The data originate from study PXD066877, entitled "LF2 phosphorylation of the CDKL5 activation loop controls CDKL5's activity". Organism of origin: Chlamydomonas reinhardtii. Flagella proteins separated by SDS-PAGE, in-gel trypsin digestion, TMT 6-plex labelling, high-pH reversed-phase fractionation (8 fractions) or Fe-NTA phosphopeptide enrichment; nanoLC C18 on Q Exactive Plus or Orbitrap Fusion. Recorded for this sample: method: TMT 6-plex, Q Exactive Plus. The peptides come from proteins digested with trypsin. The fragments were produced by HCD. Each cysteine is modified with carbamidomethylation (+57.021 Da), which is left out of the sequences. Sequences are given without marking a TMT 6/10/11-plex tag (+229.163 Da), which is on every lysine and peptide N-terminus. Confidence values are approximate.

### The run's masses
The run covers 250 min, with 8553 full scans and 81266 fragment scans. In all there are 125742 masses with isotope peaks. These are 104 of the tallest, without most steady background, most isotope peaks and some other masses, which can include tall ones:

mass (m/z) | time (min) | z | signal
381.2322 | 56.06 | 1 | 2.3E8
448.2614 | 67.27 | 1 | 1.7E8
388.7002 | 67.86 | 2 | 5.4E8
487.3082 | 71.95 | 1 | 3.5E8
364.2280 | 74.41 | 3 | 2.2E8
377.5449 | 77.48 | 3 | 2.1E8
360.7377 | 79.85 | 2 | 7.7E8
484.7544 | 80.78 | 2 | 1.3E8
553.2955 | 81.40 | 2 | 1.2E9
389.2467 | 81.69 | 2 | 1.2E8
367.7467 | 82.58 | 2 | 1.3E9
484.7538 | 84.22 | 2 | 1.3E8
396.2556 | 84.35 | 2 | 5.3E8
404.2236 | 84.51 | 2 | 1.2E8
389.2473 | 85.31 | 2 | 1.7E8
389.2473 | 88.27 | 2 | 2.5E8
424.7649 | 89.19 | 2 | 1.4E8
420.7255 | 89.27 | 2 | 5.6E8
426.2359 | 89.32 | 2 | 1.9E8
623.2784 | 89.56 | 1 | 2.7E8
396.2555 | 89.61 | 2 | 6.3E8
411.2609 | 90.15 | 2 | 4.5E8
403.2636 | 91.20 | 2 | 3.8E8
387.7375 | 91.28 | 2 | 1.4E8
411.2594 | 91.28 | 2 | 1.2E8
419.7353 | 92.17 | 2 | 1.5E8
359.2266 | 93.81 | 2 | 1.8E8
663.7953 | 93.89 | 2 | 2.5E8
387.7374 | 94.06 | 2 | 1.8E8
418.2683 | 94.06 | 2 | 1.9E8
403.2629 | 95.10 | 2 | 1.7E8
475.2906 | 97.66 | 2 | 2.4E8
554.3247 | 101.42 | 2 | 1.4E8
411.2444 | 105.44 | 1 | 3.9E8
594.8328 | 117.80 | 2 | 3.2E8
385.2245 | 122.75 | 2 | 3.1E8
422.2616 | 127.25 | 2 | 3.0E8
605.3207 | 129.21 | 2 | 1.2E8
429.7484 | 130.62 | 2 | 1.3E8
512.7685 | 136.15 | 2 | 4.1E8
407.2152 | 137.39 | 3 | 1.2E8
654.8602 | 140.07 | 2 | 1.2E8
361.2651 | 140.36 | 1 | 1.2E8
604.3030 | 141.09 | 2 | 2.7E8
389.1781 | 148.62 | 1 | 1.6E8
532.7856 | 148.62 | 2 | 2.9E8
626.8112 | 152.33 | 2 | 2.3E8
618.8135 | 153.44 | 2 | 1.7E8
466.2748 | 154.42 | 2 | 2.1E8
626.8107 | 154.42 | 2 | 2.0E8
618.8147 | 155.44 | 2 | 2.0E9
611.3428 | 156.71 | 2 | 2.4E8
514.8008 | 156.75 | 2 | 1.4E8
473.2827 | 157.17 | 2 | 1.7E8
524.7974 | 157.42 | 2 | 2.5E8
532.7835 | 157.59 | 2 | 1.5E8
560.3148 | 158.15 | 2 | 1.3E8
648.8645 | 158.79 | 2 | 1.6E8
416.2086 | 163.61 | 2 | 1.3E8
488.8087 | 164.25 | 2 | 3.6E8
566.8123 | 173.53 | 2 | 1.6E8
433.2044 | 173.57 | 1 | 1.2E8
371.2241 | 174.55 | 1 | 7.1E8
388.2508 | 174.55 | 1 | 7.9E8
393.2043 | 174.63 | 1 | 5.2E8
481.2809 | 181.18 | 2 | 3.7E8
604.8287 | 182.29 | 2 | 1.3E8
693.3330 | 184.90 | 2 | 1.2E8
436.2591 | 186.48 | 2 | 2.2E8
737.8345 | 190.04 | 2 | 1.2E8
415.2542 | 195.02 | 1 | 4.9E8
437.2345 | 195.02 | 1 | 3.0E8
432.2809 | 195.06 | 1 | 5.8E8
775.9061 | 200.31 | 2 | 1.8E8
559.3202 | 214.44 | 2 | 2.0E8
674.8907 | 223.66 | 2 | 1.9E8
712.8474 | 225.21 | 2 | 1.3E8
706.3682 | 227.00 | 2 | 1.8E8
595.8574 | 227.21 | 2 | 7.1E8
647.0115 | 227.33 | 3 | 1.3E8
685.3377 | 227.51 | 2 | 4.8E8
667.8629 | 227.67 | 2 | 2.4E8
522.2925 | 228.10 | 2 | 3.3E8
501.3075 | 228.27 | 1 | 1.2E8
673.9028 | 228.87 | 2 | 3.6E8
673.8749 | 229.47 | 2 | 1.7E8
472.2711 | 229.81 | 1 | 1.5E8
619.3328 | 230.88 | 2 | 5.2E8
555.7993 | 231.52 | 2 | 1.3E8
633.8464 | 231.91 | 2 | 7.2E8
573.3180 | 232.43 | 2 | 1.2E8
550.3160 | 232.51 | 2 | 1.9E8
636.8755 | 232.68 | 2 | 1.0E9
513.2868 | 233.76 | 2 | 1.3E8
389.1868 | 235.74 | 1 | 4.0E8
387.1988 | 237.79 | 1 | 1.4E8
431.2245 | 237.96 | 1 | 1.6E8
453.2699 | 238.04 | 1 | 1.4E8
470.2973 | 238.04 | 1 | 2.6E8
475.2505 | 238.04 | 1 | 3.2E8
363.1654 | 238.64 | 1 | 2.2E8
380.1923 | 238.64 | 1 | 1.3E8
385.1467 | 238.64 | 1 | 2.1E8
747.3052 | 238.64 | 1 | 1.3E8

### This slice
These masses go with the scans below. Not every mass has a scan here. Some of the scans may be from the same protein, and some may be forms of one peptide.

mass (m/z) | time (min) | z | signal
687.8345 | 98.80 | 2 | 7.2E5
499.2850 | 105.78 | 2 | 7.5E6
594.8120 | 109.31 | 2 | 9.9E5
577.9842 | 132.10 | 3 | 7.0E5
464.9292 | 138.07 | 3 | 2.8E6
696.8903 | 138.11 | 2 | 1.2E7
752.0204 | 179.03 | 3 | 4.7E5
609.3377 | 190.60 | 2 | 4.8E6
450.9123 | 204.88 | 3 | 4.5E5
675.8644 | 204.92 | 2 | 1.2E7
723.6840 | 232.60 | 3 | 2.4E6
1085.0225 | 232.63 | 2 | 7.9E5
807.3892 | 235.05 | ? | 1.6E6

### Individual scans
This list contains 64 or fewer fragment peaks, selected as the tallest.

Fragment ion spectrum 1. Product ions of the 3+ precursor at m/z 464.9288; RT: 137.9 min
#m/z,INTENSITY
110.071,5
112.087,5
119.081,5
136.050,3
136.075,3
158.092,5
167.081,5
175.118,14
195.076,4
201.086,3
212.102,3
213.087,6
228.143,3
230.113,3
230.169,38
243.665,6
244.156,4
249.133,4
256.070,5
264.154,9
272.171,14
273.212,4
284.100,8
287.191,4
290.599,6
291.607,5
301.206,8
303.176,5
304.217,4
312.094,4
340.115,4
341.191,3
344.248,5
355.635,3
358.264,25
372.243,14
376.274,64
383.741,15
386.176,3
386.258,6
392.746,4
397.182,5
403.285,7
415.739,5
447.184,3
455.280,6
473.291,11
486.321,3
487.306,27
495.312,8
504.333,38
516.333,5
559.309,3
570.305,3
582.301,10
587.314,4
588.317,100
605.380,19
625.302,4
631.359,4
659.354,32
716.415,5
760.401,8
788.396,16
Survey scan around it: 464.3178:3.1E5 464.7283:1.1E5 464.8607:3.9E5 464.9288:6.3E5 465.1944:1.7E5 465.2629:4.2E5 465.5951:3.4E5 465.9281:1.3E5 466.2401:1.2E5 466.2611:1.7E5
Suggested sequence: AATDAETQK
Match probability: 99%
Lower-ranked matches: -
From: PPM-type phosphatase domain-containing protein (CHLRE_01g030200v5, A8HQG8)
Fragment ions:
ion	m/z
y1	376.27
y2	504.33
y3	605.38
b1	301.21
b2	372.24
b3	473.29
b4	588.32
b5	659.35
b6	788.40
y1-H2O	358.26
y2-H2O	486.32
y2-NH3	487.31
y2-NH3 2+	244.16
y4-H2O	716.42
b3-H2O	455.28
b4-H2O	570.31
a1	273.21
a2	344.25
a5	631.36
a6	760.40
int(AE)	201.09
int(TQ-H2O)	212.10
int(TQ)	230.11
tag ion	230.17

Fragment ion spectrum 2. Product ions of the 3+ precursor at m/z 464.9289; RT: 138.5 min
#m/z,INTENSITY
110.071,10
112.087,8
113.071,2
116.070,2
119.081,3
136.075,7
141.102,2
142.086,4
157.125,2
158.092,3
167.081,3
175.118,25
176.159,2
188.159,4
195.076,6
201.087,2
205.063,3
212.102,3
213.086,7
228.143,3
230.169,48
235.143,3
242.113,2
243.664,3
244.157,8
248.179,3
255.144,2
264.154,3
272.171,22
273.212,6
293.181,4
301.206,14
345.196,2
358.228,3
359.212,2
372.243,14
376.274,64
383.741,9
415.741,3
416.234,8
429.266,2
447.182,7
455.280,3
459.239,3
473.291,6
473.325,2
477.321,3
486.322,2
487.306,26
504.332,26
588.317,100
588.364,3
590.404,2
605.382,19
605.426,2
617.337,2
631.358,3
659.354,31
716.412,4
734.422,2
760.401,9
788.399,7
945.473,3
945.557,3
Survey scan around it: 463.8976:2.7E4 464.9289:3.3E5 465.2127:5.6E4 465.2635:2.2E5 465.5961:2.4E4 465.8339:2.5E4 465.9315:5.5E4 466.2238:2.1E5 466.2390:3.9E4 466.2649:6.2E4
Same precursor as scan 1. The peaks in common include scan 1's b2, b3, b4, b5, b6, y1, y2 and y3.
Suggested sequence: AATDAETQK
Match probability: 99%
Lower-ranked matches: -
From: PPM-type phosphatase domain-containing protein (CHLRE_01g030200v5, A8HQG8)
Fragment ions:
ion	m/z
y1	376.27
y2	504.33
y3	605.38
y4	734.42
b1	301.21
b2	372.24
b3	473.29
b4	588.32
b5	659.35
b6	788.40
y2-H2O	486.32
y2-NH3	487.31
y2-NH3 2+	244.16
y4-H2O	716.41
b3-H2O	455.28
a1	273.21
a5	631.36
a6	760.40
int(AE)	201.09
tag ion	230.17

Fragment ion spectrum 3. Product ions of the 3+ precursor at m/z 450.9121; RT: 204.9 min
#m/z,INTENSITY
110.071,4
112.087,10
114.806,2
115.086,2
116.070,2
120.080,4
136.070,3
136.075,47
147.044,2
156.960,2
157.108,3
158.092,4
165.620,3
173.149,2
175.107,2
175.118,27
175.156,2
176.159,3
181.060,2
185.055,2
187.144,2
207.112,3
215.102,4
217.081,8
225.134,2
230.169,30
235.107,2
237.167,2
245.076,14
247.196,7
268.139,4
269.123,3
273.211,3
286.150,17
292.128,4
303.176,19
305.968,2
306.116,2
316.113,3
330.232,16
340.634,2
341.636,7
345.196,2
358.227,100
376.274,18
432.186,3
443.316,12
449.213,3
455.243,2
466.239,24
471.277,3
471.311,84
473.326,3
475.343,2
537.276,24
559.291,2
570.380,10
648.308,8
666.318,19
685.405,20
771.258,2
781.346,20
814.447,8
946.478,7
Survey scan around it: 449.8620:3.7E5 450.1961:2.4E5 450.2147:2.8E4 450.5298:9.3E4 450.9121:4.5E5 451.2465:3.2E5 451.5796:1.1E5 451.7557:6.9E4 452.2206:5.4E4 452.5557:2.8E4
Suggested sequence: QLVDEAYQR
Match probability: 99%
Lower-ranked matches: -
From: PPM-type phosphatase domain-containing protein (CHLRE_01g030200v5, A8HQG8)
Fragment ions:
ion	m/z
y1	175.12
y2	303.18
y3	466.24
y4	537.28
y5	666.32
y6	781.35
b1	358.23
b2	471.31
b3	570.38
b4	685.41
b5	814.45
y1-H2O	157.11
y1-NH3	158.09
y2-NH3	286.15
y3-NH3	449.21
y5-H2O	648.31
a1	330.23
a2	443.32
int(AY-CO)	207.11
int(VD)	215.10
int(DE-CO)	217.08
int(AY)	235.11
int(DE)	245.08
int(YQ)	292.13
int(DEA)	316.11
imm. R-NH3	112.09
imm. Y	136.08
tag ion	230.17

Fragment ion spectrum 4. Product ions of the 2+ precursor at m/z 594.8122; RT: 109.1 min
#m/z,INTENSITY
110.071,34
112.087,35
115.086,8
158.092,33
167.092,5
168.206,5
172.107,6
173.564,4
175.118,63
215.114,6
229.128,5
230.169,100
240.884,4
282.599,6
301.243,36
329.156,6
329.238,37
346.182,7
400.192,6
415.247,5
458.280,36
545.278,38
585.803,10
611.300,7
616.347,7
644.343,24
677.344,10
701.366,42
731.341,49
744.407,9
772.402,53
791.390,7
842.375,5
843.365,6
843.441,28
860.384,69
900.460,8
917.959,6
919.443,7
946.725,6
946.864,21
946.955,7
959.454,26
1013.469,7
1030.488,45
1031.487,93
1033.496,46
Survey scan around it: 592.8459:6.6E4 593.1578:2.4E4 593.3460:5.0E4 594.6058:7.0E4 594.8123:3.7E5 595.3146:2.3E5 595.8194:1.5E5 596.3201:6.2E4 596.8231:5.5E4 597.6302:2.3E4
Suggested sequence: VEGEGAAGGGR
Match probability: 99%
Lower-ranked matches: -
From: Uncharacterized protein (CHLRE_11g479550v5, A0A2K3D8K9)
Fragment ions:
ion	m/z
y1	175.12
y4	346.18
y7	545.28
y9	731.34
y10	860.38
b1	329.24
b2	458.28
b4	644.34
b5	701.37
b6	772.40
b7	843.44
b8	900.46
y1-NH3	158.09
y2-NH3	215.11
y4-NH3	329.16
y5-NH3	400.19
y10-H2O	842.38
y10-NH3	843.37
a1	301.24
a4	616.35
a6	744.41
precursor-H2O 2+	585.80
imm. R-NH3	112.09
tag ion	230.17

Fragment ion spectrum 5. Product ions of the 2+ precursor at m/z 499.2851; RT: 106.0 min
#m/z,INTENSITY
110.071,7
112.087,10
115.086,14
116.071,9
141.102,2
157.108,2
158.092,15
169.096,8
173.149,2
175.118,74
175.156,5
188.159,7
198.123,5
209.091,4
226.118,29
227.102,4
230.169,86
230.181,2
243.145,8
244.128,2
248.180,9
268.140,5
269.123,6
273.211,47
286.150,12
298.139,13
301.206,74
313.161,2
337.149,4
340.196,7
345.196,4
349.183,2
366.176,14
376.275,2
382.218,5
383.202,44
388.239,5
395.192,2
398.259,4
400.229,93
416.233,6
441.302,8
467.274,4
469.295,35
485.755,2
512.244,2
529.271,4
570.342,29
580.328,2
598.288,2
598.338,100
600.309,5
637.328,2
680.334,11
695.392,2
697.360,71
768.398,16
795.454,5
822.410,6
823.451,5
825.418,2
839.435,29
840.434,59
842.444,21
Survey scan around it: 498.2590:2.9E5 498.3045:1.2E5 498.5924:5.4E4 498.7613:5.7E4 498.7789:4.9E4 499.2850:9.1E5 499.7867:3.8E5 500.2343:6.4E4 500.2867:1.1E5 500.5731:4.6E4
Suggested sequence: APAEPQR
Match probability: 99%
Lower-ranked matches: -
From: Uncharacterized protein (CHLRE_11g479550v5, A0A2K3D8K9)
Fragment ions:
ion	m/z
y1	175.12
y3	400.23
y4	529.27
y5	600.31
y6	697.36
y6 2+	349.18
b1	301.21
b2	398.26
b3	469.30
b4	598.34
b5	695.39
b6	823.45
y1-H2O	157.11
y1-NH3	158.09
y2-NH3	286.15
y3-H2O	382.22
y3-NH3	383.20
y4-NH3	512.24
y6-NH3	680.33
b4-H2O	580.33
a1	273.21
a3	441.30
a4	570.34
a6	795.45
int(PA-CO)	141.10
int(PA)	169.10
int(PQ-CO)	198.12
int(EP-H2O)	209.09
int(PQ)	226.12
int(EP)	227.10
int(PAE)	298.14
int(PAEP)	395.19
imm. R-NH3	112.09
tag ion	230.17

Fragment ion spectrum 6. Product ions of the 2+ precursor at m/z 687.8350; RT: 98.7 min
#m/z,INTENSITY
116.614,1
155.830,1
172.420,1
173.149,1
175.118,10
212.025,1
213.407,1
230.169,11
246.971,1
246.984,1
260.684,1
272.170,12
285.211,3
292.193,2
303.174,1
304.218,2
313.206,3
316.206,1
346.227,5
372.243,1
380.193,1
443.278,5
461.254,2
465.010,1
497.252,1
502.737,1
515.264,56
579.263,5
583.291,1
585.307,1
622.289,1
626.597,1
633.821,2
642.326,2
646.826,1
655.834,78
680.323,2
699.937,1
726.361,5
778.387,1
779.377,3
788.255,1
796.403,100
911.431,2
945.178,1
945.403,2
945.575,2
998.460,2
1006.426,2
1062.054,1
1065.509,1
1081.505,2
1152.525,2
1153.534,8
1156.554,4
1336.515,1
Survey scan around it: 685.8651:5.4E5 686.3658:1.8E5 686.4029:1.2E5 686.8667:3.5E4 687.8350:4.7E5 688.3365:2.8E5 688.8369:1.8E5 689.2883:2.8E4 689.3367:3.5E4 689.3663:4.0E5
Suggested sequence: M(ox)SDPGGPAGGGAR
Match probability: 90%
Lower-ranked matches: -
From: Uncharacterized protein (CHLRE_11g479550v5, A0A2K3D8K9)
Fragment ions:
ion	m/z
y1	175.12
y3	303.17
y7	585.31
y8	642.33
y10	796.40
y11	911.43
y12	998.46
b3	579.26
y10-NH3	779.38
b3-CH4SO	515.26
b6-CH4SO	726.36
b11-CH4SO	1065.51
precursor-CH4SO 2+	655.83
int(PGGPA)	380.19
tag ion	230.17

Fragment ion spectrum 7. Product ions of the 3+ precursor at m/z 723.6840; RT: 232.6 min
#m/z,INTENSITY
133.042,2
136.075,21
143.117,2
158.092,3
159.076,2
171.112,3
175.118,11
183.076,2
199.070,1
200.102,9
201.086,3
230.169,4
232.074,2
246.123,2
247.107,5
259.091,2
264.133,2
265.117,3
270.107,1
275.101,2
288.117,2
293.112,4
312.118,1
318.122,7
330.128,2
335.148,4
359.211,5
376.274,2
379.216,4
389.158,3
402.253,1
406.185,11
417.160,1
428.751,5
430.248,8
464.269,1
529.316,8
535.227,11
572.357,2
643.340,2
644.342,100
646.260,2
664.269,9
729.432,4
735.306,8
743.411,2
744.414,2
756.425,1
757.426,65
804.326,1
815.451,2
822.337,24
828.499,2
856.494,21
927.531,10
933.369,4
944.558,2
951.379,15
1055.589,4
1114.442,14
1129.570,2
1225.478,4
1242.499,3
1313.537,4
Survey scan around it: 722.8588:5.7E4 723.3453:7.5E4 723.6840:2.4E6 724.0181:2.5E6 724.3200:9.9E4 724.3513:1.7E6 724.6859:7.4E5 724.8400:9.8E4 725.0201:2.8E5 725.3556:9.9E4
Suggested sequence: EAVDIVAQYESAEEACR
Match probability: 99%
Lower-ranked matches: -
From: PPM-type phosphatase domain-containing protein (CHLRE_01g030200v5, A8HQG8)
Fragment ions:
ion	m/z
y1	175.12
y2	335.15
y3	406.19
y4	535.23
y5	664.27
y6	735.31
y7	822.34
y8	951.38
y9	1114.44
y10	1242.50
y11	1313.54
b1	359.21
b2	430.25
b3	529.32
b4	644.34
b5	757.43
b6	856.49
b7	927.53
b8	1055.59
y1-NH3	158.09
y2-NH3	318.12
y3-NH3	389.16
y5-H2O	646.26
y7-H2O	804.33
y8-H2O	933.37
y10-NH3	1225.48
a2	402.25
a5	729.43
a6	828.50
int(AV-CO)	143.12
int(SA)	159.08
int(AV)	171.11
int(AE-H2O)	183.08
int(AQ)	200.10
int(AE)	201.09
int(AC)	232.07
int(EE)	259.09
int(YE-CO)	265.12
int(ESA-H2O)	270.11
int(YE-H2O)	275.10
int(ESA)	288.12
int(YE)	293.11
int(AEE-H2O)	312.12
int(AEE)	330.13
int(ESAE)	417.16
imm. C(cam)	133.04
imm. Y	136.08
tag ion	230.17

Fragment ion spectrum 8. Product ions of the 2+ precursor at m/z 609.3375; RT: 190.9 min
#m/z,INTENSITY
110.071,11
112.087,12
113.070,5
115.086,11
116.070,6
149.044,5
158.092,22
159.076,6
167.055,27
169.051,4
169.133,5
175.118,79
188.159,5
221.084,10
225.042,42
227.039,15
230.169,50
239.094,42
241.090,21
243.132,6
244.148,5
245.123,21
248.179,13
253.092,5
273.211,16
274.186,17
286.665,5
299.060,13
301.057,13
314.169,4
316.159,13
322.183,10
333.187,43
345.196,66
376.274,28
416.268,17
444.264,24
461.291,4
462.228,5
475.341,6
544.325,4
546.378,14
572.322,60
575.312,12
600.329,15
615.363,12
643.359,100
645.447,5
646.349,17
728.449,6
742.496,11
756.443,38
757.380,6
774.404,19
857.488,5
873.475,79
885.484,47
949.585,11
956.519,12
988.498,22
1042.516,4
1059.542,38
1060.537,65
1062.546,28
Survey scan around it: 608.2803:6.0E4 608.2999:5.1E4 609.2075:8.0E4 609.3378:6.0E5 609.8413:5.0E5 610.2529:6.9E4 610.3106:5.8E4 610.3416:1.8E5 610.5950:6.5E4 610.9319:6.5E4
Suggested sequence: DVQALEASR
Match probability: 99%
Lower-ranked matches: -
From: Uncharacterized protein (CHLRE_11g479550v5, A0A2K3D8K9)
Fragment ions:
ion	m/z
y1	175.12
y3	333.19
y4	462.23
y5	575.31
y6	646.35
y7	774.40
y8	873.48
b1	345.20
b2	444.26
b3	572.32
b4	643.36
b5	756.44
b6	885.48
b7	956.52
y1-NH3	158.09
y2-NH3	245.12
y3-NH3	316.16
y7-NH3	757.38
a2	416.27
a3	544.33
a4	615.36
a5	728.45
a6	857.49
precursor-H2O 2+	600.33
int(AS)	159.08
int(LE)	243.13
int(ALE)	314.17
imm. R-NH3	112.09
tag ion	230.17

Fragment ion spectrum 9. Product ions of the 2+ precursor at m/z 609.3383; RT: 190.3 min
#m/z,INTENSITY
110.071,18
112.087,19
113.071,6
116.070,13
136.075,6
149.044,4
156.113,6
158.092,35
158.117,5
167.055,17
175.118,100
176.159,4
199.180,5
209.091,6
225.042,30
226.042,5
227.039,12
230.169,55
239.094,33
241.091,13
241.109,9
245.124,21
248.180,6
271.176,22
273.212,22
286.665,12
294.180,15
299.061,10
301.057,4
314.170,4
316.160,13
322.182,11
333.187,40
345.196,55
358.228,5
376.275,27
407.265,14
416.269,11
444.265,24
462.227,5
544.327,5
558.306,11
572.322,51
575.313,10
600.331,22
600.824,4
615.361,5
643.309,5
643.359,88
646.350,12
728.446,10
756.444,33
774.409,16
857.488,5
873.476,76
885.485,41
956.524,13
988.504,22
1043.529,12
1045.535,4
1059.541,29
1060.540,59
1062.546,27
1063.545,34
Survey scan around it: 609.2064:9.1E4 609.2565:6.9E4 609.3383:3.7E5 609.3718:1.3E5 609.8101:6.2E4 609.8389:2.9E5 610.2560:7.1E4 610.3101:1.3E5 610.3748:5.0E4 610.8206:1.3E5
Same precursor as scan 8. Shared peaks include scan 8's b7, y1, y3, y4, y5, y6, y7 and y8.
Suggested sequence: DVQALEASR
Match probability: 99%
Lower-ranked matches: -
From: Uncharacterized protein (CHLRE_11g479550v5, A0A2K3D8K9)
Fragment ions:
ion	m/z
y1	175.12
y3	333.19
y4	462.23
y5	575.31
y6	646.35
y7	774.41
y8	873.48
b1	345.20
b2	444.27
b3	572.32
b4	643.36
b5	756.44
b6	885.49
b7	956.52
y1-NH3	158.09
y2-NH3	245.12
y3-NH3	316.16
a2	416.27
a3	544.33
a4	615.36
a5	728.45
a6	857.49
precursor-H2O 2+	600.33
precursor-NH3 2+	600.82
int(ALE)	314.17
imm. R-NH3	112.09
tag ion	230.17

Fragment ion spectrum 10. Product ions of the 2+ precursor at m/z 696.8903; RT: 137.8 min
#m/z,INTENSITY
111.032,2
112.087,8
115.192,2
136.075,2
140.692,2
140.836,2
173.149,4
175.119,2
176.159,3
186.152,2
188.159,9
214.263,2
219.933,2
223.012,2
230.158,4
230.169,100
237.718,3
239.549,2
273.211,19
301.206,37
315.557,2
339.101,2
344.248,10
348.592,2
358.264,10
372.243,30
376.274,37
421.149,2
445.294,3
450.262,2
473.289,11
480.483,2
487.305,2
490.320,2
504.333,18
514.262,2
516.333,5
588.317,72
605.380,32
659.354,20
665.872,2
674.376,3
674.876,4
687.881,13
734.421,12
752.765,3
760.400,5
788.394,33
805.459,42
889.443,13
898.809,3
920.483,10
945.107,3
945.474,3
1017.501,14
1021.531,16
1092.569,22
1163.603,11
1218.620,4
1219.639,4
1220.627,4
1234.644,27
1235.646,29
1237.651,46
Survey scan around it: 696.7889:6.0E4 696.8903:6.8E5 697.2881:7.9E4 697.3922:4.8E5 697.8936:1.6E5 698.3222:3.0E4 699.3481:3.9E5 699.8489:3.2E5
Same neutral mass as scan 2, at another charge. The peaks in common include scan 2's b3, b4, b5, b6, y1, y2, y3 and y4.
Suggested sequence: AATDAETQK
Match probability: 99%
Lower-ranked matches: -
From: PPM-type phosphatase domain-containing protein (CHLRE_01g030200v5, A8HQG8)
Fragment ions:
ion	m/z
y1	376.27
y2	504.33
y3	605.38
y4	734.42
y5	805.46
y6	920.48
y7	1021.53
y8	1092.57
b1	301.21
b2	372.24
b3	473.29
b4	588.32
b5	659.35
b6	788.39
b7	889.44
b8	1017.50
y1-H2O	358.26
y2-NH3	487.31
a1	273.21
a2	344.25
a3	445.29
a6	760.40
precursor-H2O 2+	687.88
tag ion	230.17

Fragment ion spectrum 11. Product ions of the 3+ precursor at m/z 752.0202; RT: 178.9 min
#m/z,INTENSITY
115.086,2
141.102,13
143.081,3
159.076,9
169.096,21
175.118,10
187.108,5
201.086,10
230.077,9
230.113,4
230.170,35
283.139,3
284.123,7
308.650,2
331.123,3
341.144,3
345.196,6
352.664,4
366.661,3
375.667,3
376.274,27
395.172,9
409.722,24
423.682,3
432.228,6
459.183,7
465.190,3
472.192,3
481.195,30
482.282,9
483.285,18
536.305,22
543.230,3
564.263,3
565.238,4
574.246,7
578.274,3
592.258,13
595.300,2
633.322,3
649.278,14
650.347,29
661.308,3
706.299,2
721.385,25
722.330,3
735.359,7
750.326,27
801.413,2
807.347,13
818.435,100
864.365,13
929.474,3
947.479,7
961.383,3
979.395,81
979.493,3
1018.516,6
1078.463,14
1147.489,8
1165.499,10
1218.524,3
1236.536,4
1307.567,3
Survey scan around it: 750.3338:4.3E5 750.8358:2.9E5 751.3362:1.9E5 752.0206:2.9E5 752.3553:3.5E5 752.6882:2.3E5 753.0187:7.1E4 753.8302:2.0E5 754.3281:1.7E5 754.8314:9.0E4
Suggested sequence: DSCGTGGDVSAAEPANCK
Match probability: 99%
Lower-ranked matches: -
From: Uncharacterized protein (CHLRE_11g479550v5, A0A2K3D8K9)
Fragment ions:
ion	m/z
y1	376.27
y2	536.31
y3	650.35
y4	721.39
y5	818.44
y5 2+	409.72
y6	947.48
y7	1018.52
b1	345.20
b2	432.23
b3	592.26
b4	649.28
b5	750.33
b6	807.35
b7	864.37
b8	979.40
b9	1078.46
b10	1165.50
b11	1236.54
b12	1307.57
y3-NH3	633.32
y5-NH3	801.41
y6-H2O	929.47
b3-H2O	574.25
b8-H2O	961.38
b10-H2O	1147.49
b11-H2O	1218.52
a3	564.26
a5	722.33
int(AA-CO)	115.09
int(PA-CO)	141.10
int(AA)	143.08
int(GT)	159.08
int(PA)	169.10
int(VS)	187.11
int(AE)	201.09
int(GGD)	230.08
int(SAA)	230.11
int(PAN)	283.14
int(TGGD)	331.12
tag ion	230.17

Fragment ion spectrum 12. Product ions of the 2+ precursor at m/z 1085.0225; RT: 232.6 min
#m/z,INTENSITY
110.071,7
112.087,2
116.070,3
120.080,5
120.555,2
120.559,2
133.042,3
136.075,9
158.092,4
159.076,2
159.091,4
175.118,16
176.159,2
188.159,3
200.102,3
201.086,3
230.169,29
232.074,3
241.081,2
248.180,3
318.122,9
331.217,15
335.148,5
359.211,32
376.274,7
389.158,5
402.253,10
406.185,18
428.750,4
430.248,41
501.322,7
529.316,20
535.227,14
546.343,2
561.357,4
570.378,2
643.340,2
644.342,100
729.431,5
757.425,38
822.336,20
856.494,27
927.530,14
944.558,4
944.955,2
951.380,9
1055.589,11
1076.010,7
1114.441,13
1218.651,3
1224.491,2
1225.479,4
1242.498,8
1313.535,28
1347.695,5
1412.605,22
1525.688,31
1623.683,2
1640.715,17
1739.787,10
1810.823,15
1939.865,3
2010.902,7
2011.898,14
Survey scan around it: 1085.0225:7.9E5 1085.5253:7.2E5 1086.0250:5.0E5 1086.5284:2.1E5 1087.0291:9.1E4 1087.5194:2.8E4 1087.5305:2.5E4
The same neutral mass as scan 7, at another charge and at about the same time. Recurring here: scan 7's y2, y3, y4, y7, y8, y9, y10 and y11.
Suggested sequence: EAVDIVAQYESAEEACR
Match probability: 99%
Lower-ranked matches: -
From: PPM-type phosphatase domain-containing protein (CHLRE_01g030200v5, A8HQG8)
Fragment ions:
ion	m/z
y1	175.12
y2	335.15
y3	406.19
y4	535.23
y7	822.34
y8	951.38
y9	1114.44
y10	1242.50
y11	1313.54
y12	1412.61
y13	1525.69
y14	1640.72
y15	1739.79
y16	1810.82
b1	359.21
b2	430.25
b3	529.32
b4	644.34
b5	757.43
b6	856.49
b7	927.53
b8	1055.59
b9	1218.65
b10	1347.70
y1-NH3	158.09
y2-NH3	318.12
y3-NH3	389.16
y10-H2O	1224.49
y10-NH3	1225.48
y14-NH3	1623.68
a1	331.22
a2	402.25
a3	501.32
a5	729.43
precursor-H2O 2+	1076.01
int(SA)	159.08
int(AQ)	200.10
int(AE)	201.09
int(AC)	232.07
imm. R-NH3	112.09
imm. C(cam)	133.04
imm. Y	136.08
tag ion	230.17

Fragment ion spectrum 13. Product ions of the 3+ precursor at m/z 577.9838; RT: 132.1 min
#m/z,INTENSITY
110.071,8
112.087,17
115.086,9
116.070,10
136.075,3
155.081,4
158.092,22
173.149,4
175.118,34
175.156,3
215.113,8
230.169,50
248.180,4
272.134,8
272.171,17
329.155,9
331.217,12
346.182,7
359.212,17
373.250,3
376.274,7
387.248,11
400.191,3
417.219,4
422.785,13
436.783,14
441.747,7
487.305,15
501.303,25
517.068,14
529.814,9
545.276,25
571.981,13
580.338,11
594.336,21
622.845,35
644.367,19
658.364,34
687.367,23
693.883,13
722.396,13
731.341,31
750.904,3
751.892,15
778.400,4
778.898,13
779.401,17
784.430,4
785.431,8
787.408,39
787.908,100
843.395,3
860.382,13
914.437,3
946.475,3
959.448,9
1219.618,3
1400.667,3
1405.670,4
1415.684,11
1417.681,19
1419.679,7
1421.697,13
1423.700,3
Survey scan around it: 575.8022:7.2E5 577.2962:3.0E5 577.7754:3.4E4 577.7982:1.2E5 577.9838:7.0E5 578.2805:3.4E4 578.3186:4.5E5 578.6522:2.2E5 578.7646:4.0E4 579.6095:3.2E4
Compared with scan 4, this peptide measures about 543.32 Da heavier. Shared peaks include that scan's y1, y4, y7, y9 and y10.
Suggested sequence: EGKVEGEGAAGGGR
Match probability: 99%
Lower-ranked matches: -
From: Uncharacterized protein (CHLRE_11g479550v5, A0A2K3D8K9)
Fragment ions:
ion	m/z
y1	175.12
y4	346.18
y5	417.22
y7	545.28
y9	731.34
y10	860.38
y11	959.45
y13 2+	687.37
b1	359.21
b3 2+	387.25
b4 2+	436.78
b5 2+	501.30
b6 2+	529.81
b7 2+	594.34
b8 2+	622.85
b9 2+	658.36
b10 2+	693.88
b11 2+	722.40
b12 2+	750.90
y1-NH3	158.09
y2-NH3	215.11
y3-NH3	272.13
y4-NH3	329.16
y5-NH3	400.19
a1	331.22
precursor-H2O 3+	571.98
imm. R-NH3	112.09
tag ion	230.17

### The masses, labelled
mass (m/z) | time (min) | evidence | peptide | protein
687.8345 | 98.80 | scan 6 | M(ox)SDPGGPAGGGAR | Uncharacterized protein (A0A2K3D8K9)
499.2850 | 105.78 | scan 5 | APAEPQR | Uncharacterized protein (A0A2K3D8K9)
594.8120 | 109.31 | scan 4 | VEGEGAAGGGR | Uncharacterized protein (A0A2K3D8K9)
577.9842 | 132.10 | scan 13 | EGKVEGEGAAGGGR | Uncharacterized protein (A0A2K3D8K9)
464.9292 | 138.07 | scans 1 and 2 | AATDAETQK | PPM-type phosphatase domain-containing protein (A8HQG8)
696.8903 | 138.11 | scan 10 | AATDAETQK | PPM-type phosphatase domain-containing protein (A8HQG8)
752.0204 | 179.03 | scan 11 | DSCGTGGDVSAAEPANCK | Uncharacterized protein (A0A2K3D8K9)
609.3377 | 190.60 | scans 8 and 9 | DVQALEASR | Uncharacterized protein (A0A2K3D8K9)
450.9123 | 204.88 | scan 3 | QLVDEAYQR | PPM-type phosphatase domain-containing protein (A8HQG8)
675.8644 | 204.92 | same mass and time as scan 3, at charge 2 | QLVDEAYQR | PPM-type phosphatase domain-containing protein (A8HQG8)
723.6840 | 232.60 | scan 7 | EAVDIVAQYESAEEACR | PPM-type phosphatase domain-containing protein (A8HQG8)
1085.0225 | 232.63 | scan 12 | EAVDIVAQYESAEEACR | PPM-type phosphatase domain-containing protein (A8HQG8)
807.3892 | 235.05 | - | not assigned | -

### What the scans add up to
- Scans 1, 2, 3, 7, 10 and 12: 3 peptides of PPM-type phosphatase domain-containing protein (CHLRE_01g030200v5, A8HQG8). These scans cover residues 38-46 and 377-402 of its 424 residues.
- Scans 4, 5, 6, 8, 9, 11 and 13: 6 peptides of Uncharacterized protein (CHLRE_11g479550v5, A0A2K3D8K9). These scans cover residues 32-49, 360-373, 469-477, 687-693 and 958-970 of its 1357 residues.